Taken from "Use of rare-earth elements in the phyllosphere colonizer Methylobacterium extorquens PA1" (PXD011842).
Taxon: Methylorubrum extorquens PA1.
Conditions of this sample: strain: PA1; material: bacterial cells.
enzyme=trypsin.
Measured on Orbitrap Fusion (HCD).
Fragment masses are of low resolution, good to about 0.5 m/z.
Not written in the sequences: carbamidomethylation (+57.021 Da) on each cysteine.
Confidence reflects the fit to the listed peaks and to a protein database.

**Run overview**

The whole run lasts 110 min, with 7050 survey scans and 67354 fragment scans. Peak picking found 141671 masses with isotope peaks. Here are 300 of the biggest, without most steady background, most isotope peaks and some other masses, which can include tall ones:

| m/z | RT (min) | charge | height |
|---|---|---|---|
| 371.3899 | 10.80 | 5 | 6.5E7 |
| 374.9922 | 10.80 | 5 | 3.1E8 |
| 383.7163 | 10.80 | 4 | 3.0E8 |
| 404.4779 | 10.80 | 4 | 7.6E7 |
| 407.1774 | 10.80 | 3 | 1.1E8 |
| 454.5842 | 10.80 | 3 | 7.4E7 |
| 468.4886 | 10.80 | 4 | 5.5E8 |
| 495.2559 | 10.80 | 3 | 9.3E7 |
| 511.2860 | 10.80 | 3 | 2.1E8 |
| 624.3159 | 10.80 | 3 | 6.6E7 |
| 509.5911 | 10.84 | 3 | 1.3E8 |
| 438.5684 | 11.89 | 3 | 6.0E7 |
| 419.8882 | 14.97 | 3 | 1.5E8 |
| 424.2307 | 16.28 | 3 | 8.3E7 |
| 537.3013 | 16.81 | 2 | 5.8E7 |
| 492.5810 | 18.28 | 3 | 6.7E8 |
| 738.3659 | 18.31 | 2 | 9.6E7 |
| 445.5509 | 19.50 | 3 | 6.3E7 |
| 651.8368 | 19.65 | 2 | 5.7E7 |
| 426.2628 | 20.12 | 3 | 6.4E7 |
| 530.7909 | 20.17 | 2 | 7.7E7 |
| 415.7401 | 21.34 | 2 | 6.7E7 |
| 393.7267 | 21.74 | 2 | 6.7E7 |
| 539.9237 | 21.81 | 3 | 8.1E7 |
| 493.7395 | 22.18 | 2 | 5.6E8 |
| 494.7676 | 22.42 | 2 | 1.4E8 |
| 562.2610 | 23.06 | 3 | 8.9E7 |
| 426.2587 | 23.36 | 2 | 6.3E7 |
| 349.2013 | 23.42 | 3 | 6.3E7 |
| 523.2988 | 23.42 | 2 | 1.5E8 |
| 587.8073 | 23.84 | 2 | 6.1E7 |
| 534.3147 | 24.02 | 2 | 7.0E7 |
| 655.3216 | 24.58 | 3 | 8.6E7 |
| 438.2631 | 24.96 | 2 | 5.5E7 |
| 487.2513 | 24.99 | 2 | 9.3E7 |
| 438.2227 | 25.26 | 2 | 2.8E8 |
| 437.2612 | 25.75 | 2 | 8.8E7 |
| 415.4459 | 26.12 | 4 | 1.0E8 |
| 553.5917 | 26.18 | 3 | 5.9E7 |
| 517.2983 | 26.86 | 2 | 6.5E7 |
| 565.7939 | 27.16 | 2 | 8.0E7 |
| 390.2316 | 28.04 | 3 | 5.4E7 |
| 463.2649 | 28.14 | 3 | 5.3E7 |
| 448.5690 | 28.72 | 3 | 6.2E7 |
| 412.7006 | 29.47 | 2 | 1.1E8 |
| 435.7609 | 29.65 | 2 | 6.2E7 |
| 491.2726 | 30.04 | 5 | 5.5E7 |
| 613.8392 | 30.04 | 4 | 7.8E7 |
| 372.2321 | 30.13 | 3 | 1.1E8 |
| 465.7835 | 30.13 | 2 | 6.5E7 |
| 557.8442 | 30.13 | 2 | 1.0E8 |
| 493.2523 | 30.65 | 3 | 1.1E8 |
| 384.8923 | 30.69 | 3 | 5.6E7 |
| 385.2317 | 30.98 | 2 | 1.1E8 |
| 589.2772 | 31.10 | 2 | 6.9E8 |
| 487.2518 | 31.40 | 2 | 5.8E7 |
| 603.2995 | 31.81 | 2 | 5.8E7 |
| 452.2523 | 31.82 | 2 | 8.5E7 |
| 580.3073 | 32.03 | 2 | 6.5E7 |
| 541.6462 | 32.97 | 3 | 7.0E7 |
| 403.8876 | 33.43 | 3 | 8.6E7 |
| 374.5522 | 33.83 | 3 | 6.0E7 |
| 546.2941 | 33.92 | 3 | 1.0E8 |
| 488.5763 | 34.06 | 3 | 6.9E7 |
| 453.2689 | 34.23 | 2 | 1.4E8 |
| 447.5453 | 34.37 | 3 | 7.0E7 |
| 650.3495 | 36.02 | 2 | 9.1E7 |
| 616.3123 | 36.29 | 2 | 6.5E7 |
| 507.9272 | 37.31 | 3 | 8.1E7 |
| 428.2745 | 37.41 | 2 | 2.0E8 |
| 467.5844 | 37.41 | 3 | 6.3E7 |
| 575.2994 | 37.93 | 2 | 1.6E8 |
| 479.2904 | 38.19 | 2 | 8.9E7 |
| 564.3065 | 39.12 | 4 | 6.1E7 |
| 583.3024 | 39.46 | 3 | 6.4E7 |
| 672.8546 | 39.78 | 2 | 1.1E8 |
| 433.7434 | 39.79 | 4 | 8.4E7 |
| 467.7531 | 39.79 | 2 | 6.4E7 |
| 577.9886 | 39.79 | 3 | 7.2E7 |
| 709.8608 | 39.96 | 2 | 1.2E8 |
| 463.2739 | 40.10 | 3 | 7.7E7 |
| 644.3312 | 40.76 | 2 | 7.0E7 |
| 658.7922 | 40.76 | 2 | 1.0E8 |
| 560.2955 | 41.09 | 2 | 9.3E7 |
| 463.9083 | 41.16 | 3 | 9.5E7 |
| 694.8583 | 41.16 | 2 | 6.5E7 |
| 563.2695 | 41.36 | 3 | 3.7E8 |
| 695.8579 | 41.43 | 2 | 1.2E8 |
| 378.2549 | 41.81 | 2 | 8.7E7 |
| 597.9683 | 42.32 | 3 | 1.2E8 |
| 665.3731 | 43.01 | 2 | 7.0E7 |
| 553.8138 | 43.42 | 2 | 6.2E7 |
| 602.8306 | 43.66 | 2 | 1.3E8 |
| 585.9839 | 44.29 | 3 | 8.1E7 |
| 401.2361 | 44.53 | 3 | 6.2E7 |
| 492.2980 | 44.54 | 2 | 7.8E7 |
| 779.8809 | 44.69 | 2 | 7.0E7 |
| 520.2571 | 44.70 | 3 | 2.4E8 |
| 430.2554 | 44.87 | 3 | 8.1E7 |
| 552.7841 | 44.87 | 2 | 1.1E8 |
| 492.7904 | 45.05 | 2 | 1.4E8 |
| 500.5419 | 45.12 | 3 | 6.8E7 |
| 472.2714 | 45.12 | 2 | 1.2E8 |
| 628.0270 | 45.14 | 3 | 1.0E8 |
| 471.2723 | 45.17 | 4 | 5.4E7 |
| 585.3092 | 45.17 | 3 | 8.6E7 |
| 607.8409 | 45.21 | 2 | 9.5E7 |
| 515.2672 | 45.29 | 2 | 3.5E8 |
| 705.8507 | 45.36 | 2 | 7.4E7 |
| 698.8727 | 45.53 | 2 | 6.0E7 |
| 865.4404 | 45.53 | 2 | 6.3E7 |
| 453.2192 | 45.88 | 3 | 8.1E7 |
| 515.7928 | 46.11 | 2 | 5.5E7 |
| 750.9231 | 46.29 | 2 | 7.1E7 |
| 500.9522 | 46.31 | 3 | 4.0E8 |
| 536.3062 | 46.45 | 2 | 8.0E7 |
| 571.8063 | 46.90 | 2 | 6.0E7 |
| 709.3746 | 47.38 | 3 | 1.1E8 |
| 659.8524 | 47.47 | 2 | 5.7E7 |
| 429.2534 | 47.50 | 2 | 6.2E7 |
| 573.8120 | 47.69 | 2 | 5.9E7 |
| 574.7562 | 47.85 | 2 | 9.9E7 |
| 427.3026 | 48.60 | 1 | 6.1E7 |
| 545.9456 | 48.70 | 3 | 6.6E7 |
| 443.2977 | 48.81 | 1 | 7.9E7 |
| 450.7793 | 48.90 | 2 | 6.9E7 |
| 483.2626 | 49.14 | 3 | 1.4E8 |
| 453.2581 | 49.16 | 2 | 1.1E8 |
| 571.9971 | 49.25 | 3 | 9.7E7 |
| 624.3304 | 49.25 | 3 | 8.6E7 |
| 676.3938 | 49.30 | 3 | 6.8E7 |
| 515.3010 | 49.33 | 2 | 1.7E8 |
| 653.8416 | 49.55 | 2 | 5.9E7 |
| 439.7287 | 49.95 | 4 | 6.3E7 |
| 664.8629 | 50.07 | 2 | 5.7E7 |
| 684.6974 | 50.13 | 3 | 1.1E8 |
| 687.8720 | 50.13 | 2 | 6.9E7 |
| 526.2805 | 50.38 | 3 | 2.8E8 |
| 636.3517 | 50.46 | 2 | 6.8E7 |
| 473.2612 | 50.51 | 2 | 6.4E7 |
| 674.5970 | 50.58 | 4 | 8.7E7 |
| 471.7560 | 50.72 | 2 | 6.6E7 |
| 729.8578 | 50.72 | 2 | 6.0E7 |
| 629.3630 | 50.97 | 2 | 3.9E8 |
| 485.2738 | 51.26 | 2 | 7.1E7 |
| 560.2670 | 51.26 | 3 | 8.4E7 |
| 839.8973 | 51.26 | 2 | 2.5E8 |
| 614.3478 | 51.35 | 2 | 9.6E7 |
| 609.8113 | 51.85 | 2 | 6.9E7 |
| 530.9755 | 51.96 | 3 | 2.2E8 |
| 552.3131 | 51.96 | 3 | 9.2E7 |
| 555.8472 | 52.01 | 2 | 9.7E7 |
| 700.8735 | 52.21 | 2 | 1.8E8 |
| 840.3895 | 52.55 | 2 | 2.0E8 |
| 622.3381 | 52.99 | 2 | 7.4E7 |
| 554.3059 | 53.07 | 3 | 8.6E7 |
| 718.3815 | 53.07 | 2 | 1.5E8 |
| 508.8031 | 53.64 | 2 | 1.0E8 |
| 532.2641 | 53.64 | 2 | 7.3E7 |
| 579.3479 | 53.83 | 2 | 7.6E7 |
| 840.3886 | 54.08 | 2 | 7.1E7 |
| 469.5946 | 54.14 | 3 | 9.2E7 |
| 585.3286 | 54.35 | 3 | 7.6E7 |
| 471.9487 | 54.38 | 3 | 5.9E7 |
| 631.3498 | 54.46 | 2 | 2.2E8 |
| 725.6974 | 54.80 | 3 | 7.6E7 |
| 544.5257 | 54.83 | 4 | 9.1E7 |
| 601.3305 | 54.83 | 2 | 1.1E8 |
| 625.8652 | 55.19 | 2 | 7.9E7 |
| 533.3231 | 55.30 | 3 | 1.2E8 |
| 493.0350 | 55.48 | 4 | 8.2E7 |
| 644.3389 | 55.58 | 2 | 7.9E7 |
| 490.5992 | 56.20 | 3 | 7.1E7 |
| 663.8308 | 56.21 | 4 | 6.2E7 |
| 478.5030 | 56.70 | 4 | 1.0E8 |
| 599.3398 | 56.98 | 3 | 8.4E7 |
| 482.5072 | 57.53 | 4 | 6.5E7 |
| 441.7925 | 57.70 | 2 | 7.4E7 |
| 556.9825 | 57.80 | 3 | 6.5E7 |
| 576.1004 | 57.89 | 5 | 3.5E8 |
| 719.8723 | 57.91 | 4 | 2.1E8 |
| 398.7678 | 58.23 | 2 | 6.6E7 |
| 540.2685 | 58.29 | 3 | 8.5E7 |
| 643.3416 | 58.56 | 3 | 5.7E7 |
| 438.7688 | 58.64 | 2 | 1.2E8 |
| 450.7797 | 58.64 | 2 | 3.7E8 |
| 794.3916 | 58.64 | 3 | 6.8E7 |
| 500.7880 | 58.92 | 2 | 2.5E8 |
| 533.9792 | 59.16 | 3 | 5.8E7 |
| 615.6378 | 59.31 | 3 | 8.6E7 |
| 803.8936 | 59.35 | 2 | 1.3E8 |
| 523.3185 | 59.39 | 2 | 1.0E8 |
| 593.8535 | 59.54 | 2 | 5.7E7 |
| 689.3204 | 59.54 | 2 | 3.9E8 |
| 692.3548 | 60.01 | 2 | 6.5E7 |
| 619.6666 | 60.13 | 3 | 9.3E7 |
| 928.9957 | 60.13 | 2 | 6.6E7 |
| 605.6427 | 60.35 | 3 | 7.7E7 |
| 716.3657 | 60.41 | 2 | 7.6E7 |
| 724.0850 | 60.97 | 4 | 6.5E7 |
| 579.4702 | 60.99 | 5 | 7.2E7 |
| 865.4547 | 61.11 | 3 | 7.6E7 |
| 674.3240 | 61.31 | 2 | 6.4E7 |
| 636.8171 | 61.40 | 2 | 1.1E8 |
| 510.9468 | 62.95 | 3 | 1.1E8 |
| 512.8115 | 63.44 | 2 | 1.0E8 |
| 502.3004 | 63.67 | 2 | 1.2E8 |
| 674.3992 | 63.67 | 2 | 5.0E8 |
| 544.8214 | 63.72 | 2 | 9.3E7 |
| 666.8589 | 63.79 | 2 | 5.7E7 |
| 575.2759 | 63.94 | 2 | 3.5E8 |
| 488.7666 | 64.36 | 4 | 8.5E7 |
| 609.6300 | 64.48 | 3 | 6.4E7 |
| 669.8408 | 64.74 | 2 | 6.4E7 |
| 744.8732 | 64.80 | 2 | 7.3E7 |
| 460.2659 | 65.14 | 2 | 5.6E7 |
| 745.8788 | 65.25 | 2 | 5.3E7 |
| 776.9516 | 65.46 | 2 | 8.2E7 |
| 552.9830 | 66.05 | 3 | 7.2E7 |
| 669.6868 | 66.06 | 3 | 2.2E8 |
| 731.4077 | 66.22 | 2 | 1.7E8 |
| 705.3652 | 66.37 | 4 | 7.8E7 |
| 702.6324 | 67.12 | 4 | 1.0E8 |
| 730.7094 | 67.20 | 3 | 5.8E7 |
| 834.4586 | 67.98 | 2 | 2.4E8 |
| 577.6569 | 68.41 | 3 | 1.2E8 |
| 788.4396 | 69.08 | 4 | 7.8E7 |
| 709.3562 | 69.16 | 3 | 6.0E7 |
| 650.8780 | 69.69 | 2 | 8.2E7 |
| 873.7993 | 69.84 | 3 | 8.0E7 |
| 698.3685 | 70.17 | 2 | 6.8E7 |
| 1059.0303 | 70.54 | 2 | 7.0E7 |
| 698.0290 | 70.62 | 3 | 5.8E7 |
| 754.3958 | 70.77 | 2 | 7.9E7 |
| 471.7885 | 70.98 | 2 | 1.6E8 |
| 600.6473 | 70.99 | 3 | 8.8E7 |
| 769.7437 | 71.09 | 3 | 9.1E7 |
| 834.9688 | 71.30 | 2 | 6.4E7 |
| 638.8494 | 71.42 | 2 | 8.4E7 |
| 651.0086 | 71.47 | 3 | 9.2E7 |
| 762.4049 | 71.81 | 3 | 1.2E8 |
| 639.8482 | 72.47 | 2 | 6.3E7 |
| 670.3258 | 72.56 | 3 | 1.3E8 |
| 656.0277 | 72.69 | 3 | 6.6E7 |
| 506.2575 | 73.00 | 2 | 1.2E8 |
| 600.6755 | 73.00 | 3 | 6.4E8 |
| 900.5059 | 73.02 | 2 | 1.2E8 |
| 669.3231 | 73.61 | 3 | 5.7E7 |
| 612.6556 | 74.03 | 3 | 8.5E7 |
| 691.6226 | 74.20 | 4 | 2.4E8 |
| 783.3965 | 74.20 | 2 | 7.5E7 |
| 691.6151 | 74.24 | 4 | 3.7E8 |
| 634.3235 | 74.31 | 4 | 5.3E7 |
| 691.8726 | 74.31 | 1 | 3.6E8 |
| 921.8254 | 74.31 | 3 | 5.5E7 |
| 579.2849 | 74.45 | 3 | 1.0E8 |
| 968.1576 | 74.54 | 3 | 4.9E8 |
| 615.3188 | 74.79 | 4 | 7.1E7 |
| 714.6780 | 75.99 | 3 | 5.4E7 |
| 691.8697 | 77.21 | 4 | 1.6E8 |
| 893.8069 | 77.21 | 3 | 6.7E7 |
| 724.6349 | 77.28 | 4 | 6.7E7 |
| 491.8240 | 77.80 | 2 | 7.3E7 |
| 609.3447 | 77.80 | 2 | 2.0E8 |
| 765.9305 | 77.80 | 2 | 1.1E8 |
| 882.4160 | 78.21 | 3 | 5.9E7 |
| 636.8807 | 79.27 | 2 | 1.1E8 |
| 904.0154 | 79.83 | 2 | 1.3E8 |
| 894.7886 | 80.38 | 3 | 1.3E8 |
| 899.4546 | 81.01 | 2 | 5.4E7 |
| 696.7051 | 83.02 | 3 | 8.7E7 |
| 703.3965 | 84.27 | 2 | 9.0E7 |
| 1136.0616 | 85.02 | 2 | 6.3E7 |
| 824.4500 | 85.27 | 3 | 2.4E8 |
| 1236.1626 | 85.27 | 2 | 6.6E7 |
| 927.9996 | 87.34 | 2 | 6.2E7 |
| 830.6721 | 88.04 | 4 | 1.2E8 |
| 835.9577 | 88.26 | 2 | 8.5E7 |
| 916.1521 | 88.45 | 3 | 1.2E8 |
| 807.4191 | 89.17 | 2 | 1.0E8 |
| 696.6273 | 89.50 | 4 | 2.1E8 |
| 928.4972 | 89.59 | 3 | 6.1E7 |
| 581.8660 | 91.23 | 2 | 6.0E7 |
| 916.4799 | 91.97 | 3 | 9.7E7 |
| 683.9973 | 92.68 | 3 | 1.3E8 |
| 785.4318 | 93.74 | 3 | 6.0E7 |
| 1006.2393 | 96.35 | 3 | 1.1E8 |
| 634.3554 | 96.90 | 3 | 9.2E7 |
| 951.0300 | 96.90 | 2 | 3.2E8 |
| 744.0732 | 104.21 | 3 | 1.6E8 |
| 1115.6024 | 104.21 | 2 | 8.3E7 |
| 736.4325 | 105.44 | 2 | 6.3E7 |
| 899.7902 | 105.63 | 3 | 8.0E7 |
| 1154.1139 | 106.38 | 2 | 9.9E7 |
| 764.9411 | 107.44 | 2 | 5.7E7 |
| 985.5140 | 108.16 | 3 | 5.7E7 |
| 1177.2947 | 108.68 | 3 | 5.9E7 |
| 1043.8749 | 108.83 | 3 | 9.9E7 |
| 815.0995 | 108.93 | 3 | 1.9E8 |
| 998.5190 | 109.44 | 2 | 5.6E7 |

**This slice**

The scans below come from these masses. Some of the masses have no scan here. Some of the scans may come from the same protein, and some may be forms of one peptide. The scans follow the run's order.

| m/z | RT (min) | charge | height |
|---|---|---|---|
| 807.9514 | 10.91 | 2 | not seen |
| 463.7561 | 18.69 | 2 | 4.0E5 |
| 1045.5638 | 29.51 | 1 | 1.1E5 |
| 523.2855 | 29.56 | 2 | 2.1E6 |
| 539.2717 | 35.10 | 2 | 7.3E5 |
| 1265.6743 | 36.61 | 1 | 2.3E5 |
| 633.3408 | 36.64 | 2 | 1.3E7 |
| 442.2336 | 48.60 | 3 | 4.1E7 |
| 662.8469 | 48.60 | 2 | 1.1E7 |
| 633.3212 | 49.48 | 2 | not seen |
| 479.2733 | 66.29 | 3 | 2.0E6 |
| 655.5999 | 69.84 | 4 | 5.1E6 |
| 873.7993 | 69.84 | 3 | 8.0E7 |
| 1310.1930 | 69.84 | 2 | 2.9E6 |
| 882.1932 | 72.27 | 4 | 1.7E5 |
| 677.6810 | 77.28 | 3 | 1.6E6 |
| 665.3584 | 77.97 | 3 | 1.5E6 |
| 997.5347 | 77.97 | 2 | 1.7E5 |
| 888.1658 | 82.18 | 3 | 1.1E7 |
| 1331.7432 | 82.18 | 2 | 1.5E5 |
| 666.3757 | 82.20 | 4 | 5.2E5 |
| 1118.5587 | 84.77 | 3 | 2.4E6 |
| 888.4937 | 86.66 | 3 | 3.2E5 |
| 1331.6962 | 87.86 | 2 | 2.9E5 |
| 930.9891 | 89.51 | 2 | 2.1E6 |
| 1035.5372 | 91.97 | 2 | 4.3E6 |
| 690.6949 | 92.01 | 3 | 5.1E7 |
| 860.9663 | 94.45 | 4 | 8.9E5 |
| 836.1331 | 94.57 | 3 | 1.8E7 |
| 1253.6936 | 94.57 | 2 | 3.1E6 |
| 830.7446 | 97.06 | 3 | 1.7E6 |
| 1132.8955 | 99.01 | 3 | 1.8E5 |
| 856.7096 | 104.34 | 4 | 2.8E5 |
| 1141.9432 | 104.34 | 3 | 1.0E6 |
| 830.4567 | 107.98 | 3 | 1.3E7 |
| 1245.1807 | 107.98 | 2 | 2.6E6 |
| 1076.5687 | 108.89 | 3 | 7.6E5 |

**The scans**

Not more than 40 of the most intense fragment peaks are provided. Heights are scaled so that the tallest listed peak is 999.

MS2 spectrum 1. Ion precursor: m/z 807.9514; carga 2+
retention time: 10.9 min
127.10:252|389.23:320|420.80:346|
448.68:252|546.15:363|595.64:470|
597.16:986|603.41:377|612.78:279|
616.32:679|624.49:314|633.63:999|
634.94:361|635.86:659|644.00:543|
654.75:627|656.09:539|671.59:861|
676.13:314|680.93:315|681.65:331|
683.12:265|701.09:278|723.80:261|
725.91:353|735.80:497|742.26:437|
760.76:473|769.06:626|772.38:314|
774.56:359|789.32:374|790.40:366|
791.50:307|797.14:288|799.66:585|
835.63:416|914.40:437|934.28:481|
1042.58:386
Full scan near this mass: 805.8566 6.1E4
What each peak is: none made
Call: no peptide assigned

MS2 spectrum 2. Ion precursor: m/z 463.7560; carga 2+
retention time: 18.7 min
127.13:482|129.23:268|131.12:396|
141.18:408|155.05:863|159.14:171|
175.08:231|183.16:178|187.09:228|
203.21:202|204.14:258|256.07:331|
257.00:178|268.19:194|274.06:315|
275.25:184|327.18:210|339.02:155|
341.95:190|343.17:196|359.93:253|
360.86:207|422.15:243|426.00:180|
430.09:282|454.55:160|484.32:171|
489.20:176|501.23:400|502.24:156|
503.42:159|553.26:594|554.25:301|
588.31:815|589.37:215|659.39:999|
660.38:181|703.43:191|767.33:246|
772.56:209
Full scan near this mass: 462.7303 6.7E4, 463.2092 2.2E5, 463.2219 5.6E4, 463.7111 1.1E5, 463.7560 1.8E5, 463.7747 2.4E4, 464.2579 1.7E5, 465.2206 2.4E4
What each peak is:
- 175.08: y1 +R
- 501.23: y4 +PQT
- 588.31: y5 +S
- 659.39: y6 +A
- 772.56: y7 +L
- 155.05: b2 +GP
- 268.19: b3 +L
- 127.13: a2
- 502.24: y4 isotope
- 589.37: y5 isotope
- 660.38: y6 isotope
Call: GPLASPQTR - near certain

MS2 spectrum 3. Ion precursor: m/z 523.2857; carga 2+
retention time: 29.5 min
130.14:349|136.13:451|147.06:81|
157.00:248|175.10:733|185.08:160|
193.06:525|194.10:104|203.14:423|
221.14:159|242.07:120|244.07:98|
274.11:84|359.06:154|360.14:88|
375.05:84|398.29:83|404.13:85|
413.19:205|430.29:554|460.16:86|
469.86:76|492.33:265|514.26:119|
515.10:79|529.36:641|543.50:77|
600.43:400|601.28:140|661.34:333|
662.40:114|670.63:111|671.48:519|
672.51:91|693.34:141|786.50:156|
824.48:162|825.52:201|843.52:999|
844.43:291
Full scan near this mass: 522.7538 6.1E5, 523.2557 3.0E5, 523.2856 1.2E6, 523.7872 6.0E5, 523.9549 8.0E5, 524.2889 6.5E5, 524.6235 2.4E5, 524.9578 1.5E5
What each peak is:
- 430.29: y4
- 529.36: y5 +V
- 600.43: y6 +A
- 671.48: y7 +A
- 786.50: y8 +D
- 843.52: y9 +G
- 203.14: b2 +TT
- 375.05: b4 +GD
- 825.52: y9-H2O
- 185.08: b2-H2O
- 242.07: b3-H2O
- 175.10: a2 or y1
- 413.19: y4-NH3 or y9-H2O 2+
- 514.26: prec-H2O 2+
- 601.28: y6 isotope
- 672.51: y7 isotope
- 844.43: y9 isotope
Call: TTGDAAVAIAR - near certain

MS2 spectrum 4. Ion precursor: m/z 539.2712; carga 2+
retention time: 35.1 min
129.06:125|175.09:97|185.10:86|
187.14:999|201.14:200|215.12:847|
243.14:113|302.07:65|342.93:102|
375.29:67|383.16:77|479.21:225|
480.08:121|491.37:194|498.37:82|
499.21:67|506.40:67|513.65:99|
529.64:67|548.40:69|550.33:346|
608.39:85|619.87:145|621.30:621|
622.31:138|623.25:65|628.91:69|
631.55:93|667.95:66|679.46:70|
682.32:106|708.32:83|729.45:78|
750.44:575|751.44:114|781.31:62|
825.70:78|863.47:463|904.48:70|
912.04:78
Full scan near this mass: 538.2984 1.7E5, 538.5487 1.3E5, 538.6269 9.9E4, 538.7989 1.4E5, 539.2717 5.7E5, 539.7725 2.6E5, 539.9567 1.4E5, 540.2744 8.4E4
What each peak is:
- 175.09: y1 +R
- 479.21: y4 +SCG
- 550.33: y5 +A
- 621.30: y6 +A
- 750.44: y7 +E
- 863.47: y8 +L
- 215.12: b2 +TL
- 375.29: y3-NH3
- 187.14: a2
- 622.31: y6 isotope
- 751.44: y7 isotope
Call: TLLEAASCGR - near certain

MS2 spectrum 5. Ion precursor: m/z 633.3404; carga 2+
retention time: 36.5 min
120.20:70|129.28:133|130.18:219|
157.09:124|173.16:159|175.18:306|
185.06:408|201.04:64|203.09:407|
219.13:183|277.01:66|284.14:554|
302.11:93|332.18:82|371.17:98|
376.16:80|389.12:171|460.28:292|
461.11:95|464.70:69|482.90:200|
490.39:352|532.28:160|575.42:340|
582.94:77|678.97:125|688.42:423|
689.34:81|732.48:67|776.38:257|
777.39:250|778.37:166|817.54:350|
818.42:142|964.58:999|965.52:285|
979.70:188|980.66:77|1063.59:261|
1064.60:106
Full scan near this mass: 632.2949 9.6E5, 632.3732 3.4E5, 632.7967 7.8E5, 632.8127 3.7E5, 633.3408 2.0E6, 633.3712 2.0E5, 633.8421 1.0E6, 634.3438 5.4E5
What each peak is:
- 332.18: y3 +GKK
- 460.28: y5 +AG
- 575.42: y6 +D
- 688.42: y7 +I
- 817.54: y8 +E
- 964.58: y9 +F
- 482.90: y9 2+
- 1063.59: y10 +V
- 532.28: y10 2+
- 582.94: y11 2+ +T
- 203.09: b2 +TT
- 302.11: b3 +V
- 130.18: y1-NH3
- 371.17: y4-H2O
- 185.06: b2-H2O
- 284.14: b3-H2O
- 175.18: a2
- 120.20: imm(F)
- 461.11: y5 isotope
- 689.34: y7 isotope
- 818.42: y8 isotope
- 965.52: y9 isotope
- 1064.60: y10 isotope
Call: TTVFEIDAGGKK - near certain

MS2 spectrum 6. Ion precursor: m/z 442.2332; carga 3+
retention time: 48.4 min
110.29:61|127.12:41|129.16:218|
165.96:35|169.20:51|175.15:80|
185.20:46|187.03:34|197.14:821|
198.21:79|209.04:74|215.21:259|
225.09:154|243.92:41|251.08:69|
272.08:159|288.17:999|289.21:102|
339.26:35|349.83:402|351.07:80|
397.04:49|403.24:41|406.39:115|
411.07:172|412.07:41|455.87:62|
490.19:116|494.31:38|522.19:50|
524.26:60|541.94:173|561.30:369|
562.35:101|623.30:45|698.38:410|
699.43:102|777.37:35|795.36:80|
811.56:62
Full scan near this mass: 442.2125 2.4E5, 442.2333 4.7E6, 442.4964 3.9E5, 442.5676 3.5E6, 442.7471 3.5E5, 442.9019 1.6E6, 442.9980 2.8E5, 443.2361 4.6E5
What each peak is:
- 175.15: y1 +R
- 288.17: y2 +L
- 403.24: y3 +D
- 490.19: y4 +S
- 561.30: y5 +A
- 698.38: y6 +H
- 349.83: y6 2+
- 811.56: y7 +I
- 406.39: y7 2+
- 455.87: y8 2+ +V
- 541.94: y10 2+ +GD
- 225.09: b2-H2O
- 215.21: a2
- 272.08: a3
- 562.35: y5 isotope
- 699.43: y6 isotope
Call: EIGDVIHASDLR - near certain

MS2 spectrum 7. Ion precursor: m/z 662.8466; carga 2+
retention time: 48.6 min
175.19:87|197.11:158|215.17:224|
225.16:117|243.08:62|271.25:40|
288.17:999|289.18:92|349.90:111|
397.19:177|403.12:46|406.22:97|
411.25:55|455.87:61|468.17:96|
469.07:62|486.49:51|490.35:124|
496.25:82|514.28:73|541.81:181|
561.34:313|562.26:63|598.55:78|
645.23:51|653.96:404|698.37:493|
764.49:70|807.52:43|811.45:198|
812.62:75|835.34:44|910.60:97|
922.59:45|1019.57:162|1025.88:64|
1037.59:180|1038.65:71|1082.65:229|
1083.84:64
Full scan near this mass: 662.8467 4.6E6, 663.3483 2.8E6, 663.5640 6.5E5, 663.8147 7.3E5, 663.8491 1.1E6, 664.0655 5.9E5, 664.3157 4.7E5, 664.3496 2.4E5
The same neutral mass as scan 6, in a different charge state and at about the same time. The peaks in common include scan 6's y4, y5, y6, y6 2+, y7, y7 2+, y8 2+ and y10 2+.
What each peak is:
- 175.19: y1 +R
- 288.17: y2 +L
- 490.35: y4 +SD
- 561.34: y5 +A
- 698.37: y6 +H
- 349.90: y6 2+
- 811.45: y7 +I
- 406.22: y7 2+
- 910.60: y8 +V
- 455.87: y8 2+
- 1082.65: y10 +GD
- 541.81: y10 2+
- 598.55: y11 2+ +I
- 243.08: b2 +EI
- 514.28: b5 +GDV
- 764.49: b7 +IH
- 835.34: b8 +A
- 922.59: b9 +S
- 1037.59: b10 +D
- 271.25: y2-NH3
- 225.16: b2-H2O
- 397.19: b4-H2O
- 496.25: b5-H2O
- 1019.57: b10-H2O
- 215.17: a2
- 807.52: a8
- 653.96: prec-H2O 2+
- 562.26: y5 isotope
- 812.62: y7 isotope
- 1038.65: b10 isotope
- 1083.84: y10 isotope
Call: EIGDVIHASDLR - near certain

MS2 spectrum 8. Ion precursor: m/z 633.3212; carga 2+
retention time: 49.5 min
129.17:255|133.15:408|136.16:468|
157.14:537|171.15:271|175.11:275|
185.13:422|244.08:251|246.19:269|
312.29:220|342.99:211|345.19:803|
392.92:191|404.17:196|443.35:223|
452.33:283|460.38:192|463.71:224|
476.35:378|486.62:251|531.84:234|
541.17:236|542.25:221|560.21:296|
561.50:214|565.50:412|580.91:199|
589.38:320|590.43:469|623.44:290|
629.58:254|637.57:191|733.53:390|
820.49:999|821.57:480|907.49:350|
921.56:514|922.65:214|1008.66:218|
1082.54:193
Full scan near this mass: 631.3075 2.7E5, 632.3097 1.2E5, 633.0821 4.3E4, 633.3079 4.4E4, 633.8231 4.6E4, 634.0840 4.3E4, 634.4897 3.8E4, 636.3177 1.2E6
What each peak is:
- 175.11: y1 +R
- 476.35: y4 +MGL
- 589.38: y5 +L
- 733.53: y7 +GS
- 820.49: y8 +S
- 921.56: y9 +T
- 185.13: b2 +IA
- 590.43: b6
- 452.33: y9-H2O 2+
- 157.14: a2
- 345.19: b3 or y3
- 821.57: y8 isotope
- 922.65: y9 isotope
Call: IACTSGSLMGLR - near certain

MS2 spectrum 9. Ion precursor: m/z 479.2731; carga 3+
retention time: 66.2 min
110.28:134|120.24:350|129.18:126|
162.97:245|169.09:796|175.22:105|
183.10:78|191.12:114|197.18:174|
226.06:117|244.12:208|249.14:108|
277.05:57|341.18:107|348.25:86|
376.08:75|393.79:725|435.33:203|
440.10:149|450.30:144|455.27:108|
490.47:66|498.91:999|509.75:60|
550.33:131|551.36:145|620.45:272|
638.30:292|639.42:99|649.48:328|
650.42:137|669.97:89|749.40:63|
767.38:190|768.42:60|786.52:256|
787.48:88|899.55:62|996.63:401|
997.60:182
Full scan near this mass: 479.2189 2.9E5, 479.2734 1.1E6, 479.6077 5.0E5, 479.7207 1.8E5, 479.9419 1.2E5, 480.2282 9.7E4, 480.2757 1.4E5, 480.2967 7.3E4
What each peak is:
- 175.22: y1 +R
- 435.33: y3 +FL
- 550.33: y4 +D
- 649.48: y5 +V
- 786.52: y6 +H
- 393.79: y6 2+
- 899.55: y7 +L
- 450.30: y7 2+
- 996.63: y8 +P
- 498.91: y8 2+
- 620.45: y11 2+ +SGV
- 669.97: y12 2+ +V
- 197.18: b2 +PV
- 341.18: b4 +SG
- 169.09: a2
- 120.24: imm(F)
- 997.60: y8 isotope
Call: PVSGVPLHVDFLR - near certain

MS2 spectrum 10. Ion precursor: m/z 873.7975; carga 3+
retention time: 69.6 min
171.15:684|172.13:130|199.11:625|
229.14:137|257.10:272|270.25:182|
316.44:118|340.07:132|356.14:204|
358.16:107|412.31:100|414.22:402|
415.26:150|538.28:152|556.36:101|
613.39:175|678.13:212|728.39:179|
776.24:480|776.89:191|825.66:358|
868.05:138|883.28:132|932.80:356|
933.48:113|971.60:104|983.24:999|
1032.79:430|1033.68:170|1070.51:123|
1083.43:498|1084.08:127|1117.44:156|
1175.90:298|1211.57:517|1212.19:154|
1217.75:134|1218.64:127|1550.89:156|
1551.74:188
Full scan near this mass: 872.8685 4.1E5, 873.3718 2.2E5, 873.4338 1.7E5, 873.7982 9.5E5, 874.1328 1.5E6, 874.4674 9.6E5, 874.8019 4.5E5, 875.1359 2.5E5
What each peak is:
- 414.22: y4
- 613.39: y6 +QA
- 728.39: y7 +D
- 971.60: y9 +NE
- 1070.51: y10 +V
- 1217.75: y11 +F
- 678.13: y12 2+ +H
- 1550.89: y14 +PV
- 776.24: y14 2+
- 825.66: y15 2+ +V
- 883.28: y16 2+ +D
- 932.80: y17 2+ +V
- 983.24: y18 2+ +T
- 1032.79: y19 2+ +V
- 1083.43: y20 2+ +T
- 1175.90: y22 2+ +GQ
- 1211.57: y23 2+ +A
- 199.11: b2 +VV
- 270.25: b3 +A
- 556.36: b6 +GQT
- 538.28: b6-H2O
- 171.15: a2
- 868.05: prec-H2O 3+
- 415.26: y4 isotope
- 1218.64: y11 isotope
- 1551.74: y14 isotope
Call: VVAGQTVTVDVPVHFVNEDQAPGIK - near certain

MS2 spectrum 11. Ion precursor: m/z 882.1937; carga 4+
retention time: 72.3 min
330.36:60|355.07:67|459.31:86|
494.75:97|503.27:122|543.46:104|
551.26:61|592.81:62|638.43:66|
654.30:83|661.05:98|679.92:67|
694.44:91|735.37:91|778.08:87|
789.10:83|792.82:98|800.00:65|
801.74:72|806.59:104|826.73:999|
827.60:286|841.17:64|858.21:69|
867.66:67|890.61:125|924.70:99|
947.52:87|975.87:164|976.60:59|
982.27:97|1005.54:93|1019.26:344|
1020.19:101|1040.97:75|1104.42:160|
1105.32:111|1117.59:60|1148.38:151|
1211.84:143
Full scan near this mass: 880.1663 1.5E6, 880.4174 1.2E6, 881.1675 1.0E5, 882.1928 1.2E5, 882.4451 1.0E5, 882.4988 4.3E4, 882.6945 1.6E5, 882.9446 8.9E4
What each peak is:
- 661.05: y12 2+
- 778.08: y14 2+ +FS
- 826.73: y15 2+ +P
- 890.61: y16 2+ +Q
- 975.87: y18 2+ +GL
- 1019.26: y19 2+ +S
- 1211.84: y23 2+
- 841.17: y24 3+ +V
- 330.36: b6 2+
- 503.27: b9 2+ +CDA
- 789.10: b15 2+
- 1005.54: b9 or b28 3+
- 1104.42: b10 or y21 2+
Call: RAM[+15.9949]GLNCDAVQSGISGLQPFSCPLPSPRPLGAR - very likely

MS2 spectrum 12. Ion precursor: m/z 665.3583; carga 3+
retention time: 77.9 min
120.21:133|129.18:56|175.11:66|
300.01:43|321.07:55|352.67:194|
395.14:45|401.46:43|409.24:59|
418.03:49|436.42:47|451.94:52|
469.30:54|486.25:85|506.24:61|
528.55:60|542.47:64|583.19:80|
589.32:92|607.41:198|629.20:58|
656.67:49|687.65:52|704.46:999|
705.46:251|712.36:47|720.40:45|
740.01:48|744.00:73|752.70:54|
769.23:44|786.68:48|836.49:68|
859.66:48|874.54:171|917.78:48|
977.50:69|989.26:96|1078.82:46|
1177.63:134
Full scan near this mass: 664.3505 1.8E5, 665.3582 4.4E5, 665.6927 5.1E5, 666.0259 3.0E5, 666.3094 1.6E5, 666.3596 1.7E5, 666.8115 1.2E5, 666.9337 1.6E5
What each peak is:
- 175.11: y1 +R
- 506.24: y4 +APY
- 607.41: y5 +T
- 704.46: y6 +P
- 352.67: y6 2+
- 409.24: y7 2+ +I
- 874.54: y8 +G
- 769.23: y14 2+
- 720.40: b6
- 1177.63: b11
- 589.32: b11 2+ or y5-H2O
- 120.21: imm(F)
- 705.46: y6 isotope
Call: LSEKDFVTSLGIPTAPYR - very likely

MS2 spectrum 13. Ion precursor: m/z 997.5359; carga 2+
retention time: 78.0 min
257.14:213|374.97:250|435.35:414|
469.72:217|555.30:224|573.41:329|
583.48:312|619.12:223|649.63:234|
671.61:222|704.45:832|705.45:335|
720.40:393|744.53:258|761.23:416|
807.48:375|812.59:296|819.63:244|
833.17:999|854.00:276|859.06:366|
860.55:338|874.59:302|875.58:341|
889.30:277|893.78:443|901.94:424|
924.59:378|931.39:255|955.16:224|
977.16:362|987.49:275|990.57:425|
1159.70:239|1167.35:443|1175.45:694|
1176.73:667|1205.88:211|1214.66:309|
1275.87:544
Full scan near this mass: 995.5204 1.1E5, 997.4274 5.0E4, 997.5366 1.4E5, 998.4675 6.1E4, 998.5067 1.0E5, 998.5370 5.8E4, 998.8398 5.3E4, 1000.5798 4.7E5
Same neutral mass as scan 12, in a different charge state and at about the same time. The peaks in common include scan 12's b6, y6 and y8.
What each peak is:
- 435.35: y3 +PYR
- 704.45: y6 +PTA
- 874.59: y8 +GI
- 987.49: y9 +L
- 833.17: y15 2+
- 573.41: b5
- 720.40: b6 +F
- 819.63: b7 +V
- 555.30: b5-H2O
- 990.57: b9-NH3
- 1159.70: b11-H2O
- 705.45: y6 isotope
Call: LSEKDFVTSLGIPTAPYR - near certain

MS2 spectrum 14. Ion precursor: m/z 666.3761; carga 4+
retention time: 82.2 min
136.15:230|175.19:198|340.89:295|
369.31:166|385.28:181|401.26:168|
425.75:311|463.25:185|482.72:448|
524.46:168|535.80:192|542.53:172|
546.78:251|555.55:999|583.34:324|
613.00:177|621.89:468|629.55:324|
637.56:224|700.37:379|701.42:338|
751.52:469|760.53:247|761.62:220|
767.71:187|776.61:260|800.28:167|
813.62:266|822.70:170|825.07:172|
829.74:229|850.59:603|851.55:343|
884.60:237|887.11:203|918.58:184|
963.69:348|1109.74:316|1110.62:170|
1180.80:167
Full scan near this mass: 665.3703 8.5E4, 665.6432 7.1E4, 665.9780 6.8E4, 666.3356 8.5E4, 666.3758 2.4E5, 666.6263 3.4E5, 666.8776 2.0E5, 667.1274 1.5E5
What each peak is:
- 175.19: y1 +R
- 401.26: y3 +LI
- 629.55: y5 +ID
- 700.37: y6 +A
- 813.62: y7 +I
- 884.60: y8 +A
- 1109.74: y10 +PQ
- 555.55: y10 2+
- 1180.80: y11 +A
- 583.34: b5
- 340.89: b6 2+ +P
- 751.52: b7 +A
- 425.75: b8 2+ +V
- 963.69: b9 +I
- 482.72: b9 2+
- 850.59: b8 or y16 2+
- 136.15: imm(Y)
- 1110.62: y10 isotope
Call: RQGQIPAVIYGGNQAPQAIAIDLIR - near certain

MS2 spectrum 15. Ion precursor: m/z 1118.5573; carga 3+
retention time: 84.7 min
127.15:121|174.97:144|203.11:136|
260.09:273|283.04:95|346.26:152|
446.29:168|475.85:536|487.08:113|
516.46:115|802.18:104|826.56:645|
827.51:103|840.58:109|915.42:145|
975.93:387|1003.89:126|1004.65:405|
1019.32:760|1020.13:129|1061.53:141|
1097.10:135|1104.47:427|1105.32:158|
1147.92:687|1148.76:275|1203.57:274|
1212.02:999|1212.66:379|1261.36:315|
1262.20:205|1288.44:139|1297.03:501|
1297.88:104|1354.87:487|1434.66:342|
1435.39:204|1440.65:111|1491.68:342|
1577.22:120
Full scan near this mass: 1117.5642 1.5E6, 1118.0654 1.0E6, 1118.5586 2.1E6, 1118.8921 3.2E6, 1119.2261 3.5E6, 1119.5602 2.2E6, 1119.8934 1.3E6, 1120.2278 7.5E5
Relative to scan 11, this peptide measures about 172.10 Da lighter. The peaks in common include scan 11's y15 2+, y18 2+, y19 2+ and y23 2+.
What each peak is:
- 174.97: y1 +R
- 475.85: y9 2+
- 826.56: y15 2+
- 975.93: y18 2+ +GLQ
- 1019.32: y19 2+ +S
- 1104.47: y21 2+ +GI
- 1147.92: y22 2+ +S
- 1212.02: y23 2+ +Q
- 1261.36: y24 2+ +V
- 1297.03: y25 2+ +A
- 1434.66: y27 2+ +CD
- 1491.68: y28 2+ +N
- 203.11: b2 +AM
- 260.09: b3 +G
- 487.08: b5 +LN
- 915.42: b9-NH3
Call: AMGLNCDAVQSGISGLQPFSCPLPSPRPLGAR - very likely

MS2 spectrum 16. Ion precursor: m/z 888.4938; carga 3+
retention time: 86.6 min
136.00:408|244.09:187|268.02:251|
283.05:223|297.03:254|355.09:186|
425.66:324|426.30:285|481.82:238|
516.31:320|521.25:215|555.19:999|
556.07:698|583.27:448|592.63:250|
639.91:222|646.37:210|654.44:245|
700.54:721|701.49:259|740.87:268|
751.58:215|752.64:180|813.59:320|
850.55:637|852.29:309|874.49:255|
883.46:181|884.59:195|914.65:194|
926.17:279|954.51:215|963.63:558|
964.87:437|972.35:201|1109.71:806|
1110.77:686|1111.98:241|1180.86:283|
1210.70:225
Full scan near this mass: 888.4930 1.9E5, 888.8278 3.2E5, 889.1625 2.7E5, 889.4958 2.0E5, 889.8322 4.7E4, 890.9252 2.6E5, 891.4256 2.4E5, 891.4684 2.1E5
Relative to scan 14, this peptide measures about 0.98 Da heavier. Recurring here: scan 14's b7, b8 2+, b9, y6, y7, y8, y10 and y11.
What each peak is:
- 516.31: y4
- 700.54: y6 +AI
- 813.59: y7 +I
- 884.59: y8 +A
- 1109.71: y10 +PQ
- 1180.86: y11 +A
- 740.87: y14 2+ +GN[+0.9840]Q
- 583.27: b5
- 751.58: b7 +PA
- 850.55: b8 +V
- 425.66: b8 2+
- 963.63: b9 +I
- 592.63: b11 2+ +YG
- 926.17: b18 2+
- 136.00: imm(Y)
- 701.49: y6 isotope
- 1110.77: y10 isotope
Call: RQGQIPAVIYGGN[+0.9840]QAPQAIAIDLIR - likely; alternatively RQGQIPAVIYGGNQ[+0.9840]APQAIAIDLIR - long shot

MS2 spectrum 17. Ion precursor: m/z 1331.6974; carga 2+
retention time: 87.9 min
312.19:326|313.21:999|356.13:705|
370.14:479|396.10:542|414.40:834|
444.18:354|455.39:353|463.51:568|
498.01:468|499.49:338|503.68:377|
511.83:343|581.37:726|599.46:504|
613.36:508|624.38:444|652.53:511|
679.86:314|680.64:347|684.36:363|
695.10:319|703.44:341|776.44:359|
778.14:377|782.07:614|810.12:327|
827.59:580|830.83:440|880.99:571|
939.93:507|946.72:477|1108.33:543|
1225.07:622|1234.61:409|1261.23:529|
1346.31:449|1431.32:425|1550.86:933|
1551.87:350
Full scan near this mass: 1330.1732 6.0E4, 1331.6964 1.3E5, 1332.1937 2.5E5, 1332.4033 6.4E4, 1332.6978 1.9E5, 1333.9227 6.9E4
What each peak is:
- 414.40: y4
- 613.36: y6 +QA
- 1550.86: y14
- 313.21: b3 +[+43.0058]-VVA
- 370.14: b4 +G
- 599.46: b6 +QT
- 581.37: b6-H2O
- 1551.87: y14 isotope
Call: [+43.0058]-VVAGQTVTVDVPVHFVNEDQAPGIK - toss-up

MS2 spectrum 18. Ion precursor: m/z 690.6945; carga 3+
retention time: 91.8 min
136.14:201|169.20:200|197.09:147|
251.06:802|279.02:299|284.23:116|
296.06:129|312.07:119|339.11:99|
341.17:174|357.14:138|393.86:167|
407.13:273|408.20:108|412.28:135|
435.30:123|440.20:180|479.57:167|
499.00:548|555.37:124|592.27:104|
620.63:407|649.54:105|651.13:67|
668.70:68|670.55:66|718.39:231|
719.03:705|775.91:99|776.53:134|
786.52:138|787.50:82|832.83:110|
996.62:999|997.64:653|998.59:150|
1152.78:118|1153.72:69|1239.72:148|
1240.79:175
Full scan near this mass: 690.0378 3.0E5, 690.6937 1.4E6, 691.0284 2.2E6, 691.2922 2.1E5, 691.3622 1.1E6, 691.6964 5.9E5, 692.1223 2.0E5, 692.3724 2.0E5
Compared with scan 9, the neutral mass is about 634.26 Da heavier. The peaks in common include scan 9's y3, y5, y6, y6 2+, y8, y8 2+ and y11 2+.
What each peak is:
- 435.30: y3 +FLR
- 649.54: y5 +VD
- 786.52: y6 +H
- 393.86: y6 2+
- 996.62: y8 +PL
- 499.00: y8 2+
- 1152.78: y10 +GV
- 1239.72: y11 +S
- 620.63: y11 2+
- 718.39: y13 2+ +PV
- 775.91: y14 2+ +D
- 832.83: y15 2+ +L
- 555.37: y15 3+
- 279.02: b2 +DY
- 407.13: b3 +Q
- 251.06: a2
- 479.57: y13 3+ or b9-H2O 2+
- 136.14: imm(Y)
- 787.50: y6 isotope
- 997.64: y8 isotope
- 1153.72: y10 isotope
Call: DYQLDPVSGVPLHVDFLR - near certain

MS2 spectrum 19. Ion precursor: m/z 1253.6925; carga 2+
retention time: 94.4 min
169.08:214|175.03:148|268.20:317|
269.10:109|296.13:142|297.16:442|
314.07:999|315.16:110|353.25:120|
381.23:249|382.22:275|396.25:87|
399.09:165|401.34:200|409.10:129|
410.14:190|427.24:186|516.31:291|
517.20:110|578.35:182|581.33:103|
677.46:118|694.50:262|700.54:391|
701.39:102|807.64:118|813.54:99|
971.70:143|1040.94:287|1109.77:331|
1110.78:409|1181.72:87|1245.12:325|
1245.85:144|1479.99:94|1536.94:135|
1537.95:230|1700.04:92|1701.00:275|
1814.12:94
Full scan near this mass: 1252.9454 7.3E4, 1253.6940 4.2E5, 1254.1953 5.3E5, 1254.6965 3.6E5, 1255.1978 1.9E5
Against scan 14, this peptide measures about 156.10 Da lighter. Shared peaks include that scan's y1, y3, y6, y7 and y10. Shifted by that mass: that scan's b5 to 427.24 (b4 here), b9 to 807.64 (b8 here).
What each peak is:
- 175.03: y1 +R
- 401.34: y3 +LI
- 516.31: y4 +D
- 700.54: y6 +AI
- 813.54: y7 +I
- 1109.77: y10 +PQA
- 1479.99: y14
- 1536.94: y15 +G
- 1700.04: y16 +Y
- 1040.94: y20 2+
- 314.07: b3 +QGQ
- 427.24: b4 +I
- 694.50: b7 +PAV
- 807.64: b8 +I
- 169.08: b2-NH3
- 296.13: b3-H2O
- 297.16: b3-NH3
- 409.10: b4-H2O
- 410.14: b4-NH3
- 578.35: b6-NH3
- 677.46: b7-NH3
- 1181.72: b12-NH3
- 1245.12: prec-H2O 2+
- 517.20: y4 isotope
- 701.39: y6 isotope
Call: QGQIPAVIYGGNQAPQAIAIDLIR - near certain

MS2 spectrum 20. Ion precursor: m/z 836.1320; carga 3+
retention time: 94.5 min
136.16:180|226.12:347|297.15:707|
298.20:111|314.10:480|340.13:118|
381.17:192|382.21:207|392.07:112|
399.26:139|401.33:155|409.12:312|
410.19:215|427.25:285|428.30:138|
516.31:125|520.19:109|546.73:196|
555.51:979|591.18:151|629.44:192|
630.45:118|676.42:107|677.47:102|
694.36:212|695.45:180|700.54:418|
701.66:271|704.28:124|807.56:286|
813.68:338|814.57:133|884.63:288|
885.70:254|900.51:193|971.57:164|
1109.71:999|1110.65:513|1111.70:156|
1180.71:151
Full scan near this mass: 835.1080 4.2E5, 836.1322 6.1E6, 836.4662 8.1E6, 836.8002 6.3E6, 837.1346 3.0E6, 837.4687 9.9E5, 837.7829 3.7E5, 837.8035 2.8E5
The same neutral mass as scan 19, at another charge and at about the same time. The peaks in common include scan 19's b4, b7, b8, y3, y4, y6, y7 and y10.
What each peak is:
- 401.33: y3 +LIR
- 516.31: y4 +D
- 629.44: y5 +I
- 700.54: y6 +A
- 813.68: y7 +I
- 884.63: y8 +A
- 1109.71: y10 +PQ
- 555.51: y10 2+
- 1180.71: y11 +A
- 314.10: b3 +QGQ
- 427.25: b4 +I
- 694.36: b7 +PAV
- 807.56: b8 +I
- 297.15: b3-NH3
- 676.42: b7-H2O
- 399.26: a4
- 591.18: y11 2+ or b12-H2O 2+
- 136.16: imm(Y)
- 814.57: y7 isotope
- 1110.65: y10 isotope
Call: QGQIPAVIYGGNQAPQAIAIDLIR - near certain

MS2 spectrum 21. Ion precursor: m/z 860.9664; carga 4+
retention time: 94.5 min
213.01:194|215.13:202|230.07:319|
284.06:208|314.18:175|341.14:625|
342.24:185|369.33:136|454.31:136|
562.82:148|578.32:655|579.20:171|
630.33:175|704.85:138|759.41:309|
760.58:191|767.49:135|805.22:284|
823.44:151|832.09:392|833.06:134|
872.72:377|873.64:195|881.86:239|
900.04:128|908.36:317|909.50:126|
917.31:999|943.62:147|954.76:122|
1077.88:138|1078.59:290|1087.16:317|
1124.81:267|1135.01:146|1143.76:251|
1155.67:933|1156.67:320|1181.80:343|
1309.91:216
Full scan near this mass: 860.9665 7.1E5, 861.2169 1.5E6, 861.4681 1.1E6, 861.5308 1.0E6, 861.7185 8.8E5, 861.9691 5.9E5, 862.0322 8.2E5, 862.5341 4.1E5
What each peak is:
- 630.33: y6
- 759.41: y7 +E
- 943.62: y9 +AI
- 1155.67: y11 +PD
- 578.32: y11 2+
- 805.22: y15 2+
- 954.76: y18 2+ +EVA
- 314.18: b3 +QKG
- 767.49: b15 2+
- 832.09: b16 2+ +E
- 917.31: b18 2+ +VA
- 1087.16: b21 2+ +PDQ
- 1143.76: b22 2+ +I
- 215.13: y2-NH3
- 454.31: b5-H2O
- 823.44: b16-NH3 2+ or b16-H2O 2+
- 872.72: y8 or b17-H2O 2+
- 881.86: b17 2+ or y25 3+
- 760.58: y7 isotope
- 1156.67: y11 isotope
Call: QKGGTLNVALHTLSLEVAPDQIPDAIEVDLAGR - very likely

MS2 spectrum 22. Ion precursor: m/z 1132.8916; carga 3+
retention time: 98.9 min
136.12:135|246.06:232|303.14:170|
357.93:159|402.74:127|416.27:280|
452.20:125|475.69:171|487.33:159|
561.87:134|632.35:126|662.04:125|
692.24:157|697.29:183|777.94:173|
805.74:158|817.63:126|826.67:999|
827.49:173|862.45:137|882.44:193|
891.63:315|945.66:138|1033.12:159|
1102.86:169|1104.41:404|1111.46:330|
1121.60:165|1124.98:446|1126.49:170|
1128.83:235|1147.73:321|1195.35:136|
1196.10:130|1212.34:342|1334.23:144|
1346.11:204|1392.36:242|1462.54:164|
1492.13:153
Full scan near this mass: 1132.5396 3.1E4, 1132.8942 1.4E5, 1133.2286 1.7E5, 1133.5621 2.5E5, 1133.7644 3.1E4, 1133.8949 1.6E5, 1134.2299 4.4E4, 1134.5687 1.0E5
What each peak is: none made
Call: none found

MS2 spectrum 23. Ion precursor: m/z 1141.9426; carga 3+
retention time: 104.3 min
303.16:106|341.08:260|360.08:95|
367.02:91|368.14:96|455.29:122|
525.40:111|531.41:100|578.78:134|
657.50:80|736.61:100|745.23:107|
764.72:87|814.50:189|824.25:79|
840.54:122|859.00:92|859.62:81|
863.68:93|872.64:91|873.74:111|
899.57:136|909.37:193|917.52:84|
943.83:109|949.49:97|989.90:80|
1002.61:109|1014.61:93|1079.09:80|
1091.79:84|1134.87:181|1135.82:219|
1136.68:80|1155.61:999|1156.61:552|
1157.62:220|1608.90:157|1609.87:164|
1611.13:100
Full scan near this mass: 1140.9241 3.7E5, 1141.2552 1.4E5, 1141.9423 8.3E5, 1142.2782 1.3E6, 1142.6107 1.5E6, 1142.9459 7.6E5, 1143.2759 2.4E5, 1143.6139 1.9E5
What each peak is:
- 303.16: y3 +AGR
- 531.41: y5 +DL
- 872.64: y8 +IEV
- 1155.61: y11 +PDA
- 1608.90: y15
- 840.54: y16 2+ +A
- 455.29: b5
- 1014.61: b20 2+
- 899.57: b18-H2O 2+
- 814.50: b16-H2O 2+ or y23-H2O 3+
- 1156.61: y11 isotope
- 1609.87: y15 isotope
Call: [-17.0265]-QKGGTLNVALHTLSLEVAPDQIPDAIEVDLAGR - very likely

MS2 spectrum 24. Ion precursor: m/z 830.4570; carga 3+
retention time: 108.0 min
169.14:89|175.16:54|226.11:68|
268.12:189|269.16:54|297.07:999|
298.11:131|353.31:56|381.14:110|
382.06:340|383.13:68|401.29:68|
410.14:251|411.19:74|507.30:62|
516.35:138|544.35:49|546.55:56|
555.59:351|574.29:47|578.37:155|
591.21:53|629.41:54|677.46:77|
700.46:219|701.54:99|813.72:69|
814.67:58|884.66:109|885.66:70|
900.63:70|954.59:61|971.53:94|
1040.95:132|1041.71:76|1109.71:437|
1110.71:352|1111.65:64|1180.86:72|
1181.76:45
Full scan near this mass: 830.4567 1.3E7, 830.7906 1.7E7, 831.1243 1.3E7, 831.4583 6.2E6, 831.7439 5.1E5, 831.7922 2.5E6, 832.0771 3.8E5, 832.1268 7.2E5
Relative to scan 19, the neutral mass is about 17.02 Da lighter. Recurring here: scan 19's y1, y3, y4, y6, y7, y10 and y20 2+. Moved by the same mass: scan 19's b3 to 297.07, b4 to 410.14, b7 to 677.46.
What each peak is:
- 175.16: y1 +R
- 401.29: y3 +LI
- 516.35: y4 +D
- 629.41: y5 +I
- 700.46: y6 +A
- 813.72: y7 +I
- 884.66: y8 +A
- 1109.71: y10 +PQ
- 555.59: y10 2+
- 1040.95: y20 2+
- 169.14: b2 +[-17.0265]-QG
- 297.07: b3 +Q
- 410.14: b4 +I
- 507.30: b5 +P
- 578.37: b6 +A
- 677.46: b7 +V
- 411.19: b4 isotope
- 701.54: y6 isotope
- 885.66: y8 isotope
- 1110.71: y10 isotope
Call: [-17.0265]-QGQIPAVIYGGNQAPQAIAIDLIR - near certain

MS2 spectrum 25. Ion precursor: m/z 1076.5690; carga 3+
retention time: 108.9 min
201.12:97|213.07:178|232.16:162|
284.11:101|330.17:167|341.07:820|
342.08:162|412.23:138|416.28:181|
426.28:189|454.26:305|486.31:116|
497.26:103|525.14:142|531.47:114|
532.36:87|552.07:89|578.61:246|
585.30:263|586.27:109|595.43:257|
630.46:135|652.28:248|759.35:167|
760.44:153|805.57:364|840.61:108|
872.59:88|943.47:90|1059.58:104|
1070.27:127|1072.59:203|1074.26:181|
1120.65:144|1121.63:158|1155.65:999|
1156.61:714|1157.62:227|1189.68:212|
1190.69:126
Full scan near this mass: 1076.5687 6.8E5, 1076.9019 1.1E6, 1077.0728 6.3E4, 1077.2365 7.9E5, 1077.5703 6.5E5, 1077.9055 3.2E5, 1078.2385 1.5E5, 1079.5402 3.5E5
What each peak is:
- 232.16: y2 +GR
- 416.28: y4 +LA
- 630.46: y6 +VD
- 759.35: y7 +E
- 872.59: y8 +I
- 943.47: y9 +A
- 1155.65: y11 +PD
- 578.61: y11 2+
- 840.61: y16 2+
- 486.31: b5
- 585.30: b6 +V
- 1120.65: b11
- 1189.68: b12-H2O
- 586.27: b6 isotope
- 1156.61: y11 isotope
- 1190.69: b12-H2O isotope
Call: [+43.0058]-GGTLNVALHTLSLEVAPDQIPDAIEVDLAGR - long shot

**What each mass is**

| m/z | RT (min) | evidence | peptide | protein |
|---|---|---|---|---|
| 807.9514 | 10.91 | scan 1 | unlabelled | - |
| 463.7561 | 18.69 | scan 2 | GPLASPQTR | Putative glycosyl transferase (A0A2N9ATD6) |
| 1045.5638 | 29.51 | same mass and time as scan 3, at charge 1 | TTGDAAVAIAR | purK |
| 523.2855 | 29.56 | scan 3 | TTGDAAVAIAR | purK |
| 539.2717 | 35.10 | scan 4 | TLLEAASCGR | Putative glycosyl transferase (A0A2N9ATD6) |
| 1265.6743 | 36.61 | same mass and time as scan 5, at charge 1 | TTVFEIDAGGKK | rplY |
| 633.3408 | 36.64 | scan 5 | TTVFEIDAGGKK | rplY |
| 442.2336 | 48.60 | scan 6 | EIGDVIHASDLR | rplY |
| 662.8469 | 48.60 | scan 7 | EIGDVIHASDLR | rplY |
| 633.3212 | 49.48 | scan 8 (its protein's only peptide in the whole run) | IACTSGSLMGLR | LysR family transcriptional regulator (A0AAX3WC34) (rests on one peptide) |
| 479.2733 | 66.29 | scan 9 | PVSGVPLHVDFLR | rplY |
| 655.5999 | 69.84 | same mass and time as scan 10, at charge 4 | VVAGQTVTVDVPVHFVNEDQAPGIK | rplY |
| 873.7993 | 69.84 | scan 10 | VVAGQTVTVDVPVHFVNEDQAPGIK | rplY |
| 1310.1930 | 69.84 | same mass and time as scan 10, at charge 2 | VVAGQTVTVDVPVHFVNEDQAPGIK | rplY |
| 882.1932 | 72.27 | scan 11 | RAM[+15.9949]GLNCDAVQSGISGLQPFSCPLPSPRPLGAR | Uncharacterized protein (A0A2N9ARY1) |
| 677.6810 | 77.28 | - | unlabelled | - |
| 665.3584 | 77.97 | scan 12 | LSEKDFVTSLGIPTAPYR | purK |
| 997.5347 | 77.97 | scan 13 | LSEKDFVTSLGIPTAPYR | purK |
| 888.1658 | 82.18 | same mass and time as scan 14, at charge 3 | RQGQIPAVIYGGNQAPQAIAIDLIR | rplY |
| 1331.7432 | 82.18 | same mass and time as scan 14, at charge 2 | RQGQIPAVIYGGNQAPQAIAIDLIR | rplY |
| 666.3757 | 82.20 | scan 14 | RQGQIPAVIYGGNQAPQAIAIDLIR | rplY |
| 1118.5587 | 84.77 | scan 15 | AMGLNCDAVQSGISGLQPFSCPLPSPRPLGAR | Uncharacterized protein (A0A2N9ARY1) |
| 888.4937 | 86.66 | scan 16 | RQGQIPAVIYGGN[+0.9840]QAPQAIAIDLIR (site uncertain) | rplY |
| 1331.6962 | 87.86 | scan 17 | [+43.0058]-VVAGQTVTVDVPVHFVNEDQAPGIK (only a guess) | rplY, if the peptide is right |
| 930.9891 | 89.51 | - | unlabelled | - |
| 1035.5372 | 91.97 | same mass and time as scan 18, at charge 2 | DYQLDPVSGVPLHVDFLR | rplY |
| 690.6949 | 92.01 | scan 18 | DYQLDPVSGVPLHVDFLR | rplY |
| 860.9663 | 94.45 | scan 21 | QKGGTLNVALHTLSLEVAPDQIPDAIEVDLAGR | rplY |
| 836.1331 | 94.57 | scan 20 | QGQIPAVIYGGNQAPQAIAIDLIR | rplY |
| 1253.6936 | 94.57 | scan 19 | QGQIPAVIYGGNQAPQAIAIDLIR | rplY |
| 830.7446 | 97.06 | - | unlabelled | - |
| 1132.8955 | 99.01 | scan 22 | unlabelled | - |
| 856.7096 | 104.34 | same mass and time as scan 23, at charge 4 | [-17.0265]-QKGGTLNVALHTLSLEVAPDQIPDAIEVDLAGR | rplY |
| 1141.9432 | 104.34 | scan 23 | [-17.0265]-QKGGTLNVALHTLSLEVAPDQIPDAIEVDLAGR | rplY |
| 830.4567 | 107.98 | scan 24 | [-17.0265]-QGQIPAVIYGGNQAPQAIAIDLIR | rplY |
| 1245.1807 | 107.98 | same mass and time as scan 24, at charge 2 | [-17.0265]-QGQIPAVIYGGNQAPQAIAIDLIR | rplY |
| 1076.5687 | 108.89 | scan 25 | [+43.0058]-GGTLNVALHTLSLEVAPDQIPDAIEVDLAGR (only a guess) | rplY, if the peptide is right |

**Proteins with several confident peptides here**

- Scans 2 and 4: 2 peptides of Putative glycosyl transferase (TK0001_3961, A0A2N9ATD6, Methylorubrum extorquens). These scans cover residues 155-163 and 300-309 of its 389 residues.
- Scans 3, 12 and 13: 2 peptides of N5-carboxyaminoimidazole ribonucleotide synthase (purK, A0AAX3WKE8, Methylorubrum extorquens). These scans cover residues 113-130 and 236-246 of its 370 residues.
- Scans 5, 6, 7, 9, 10, 14, 16, 18, 19, 20, 21, 23 and 24: 8 peptides of Large ribosomal subunit protein bL25 (rplY, A9W5L4, Methylorubrum extorquens). These scans cover residues 25-49, 61-72 and 79-166 of its 228 residues. Scans 17 and 25 may belong here too.
- Scans 11 and 15: 2 peptides of Uncharacterized protein (TK0001_3328, A0A2N9ARY1, Methylorubrum extorquens). These scans cover residues 54-86 of its 108 residues.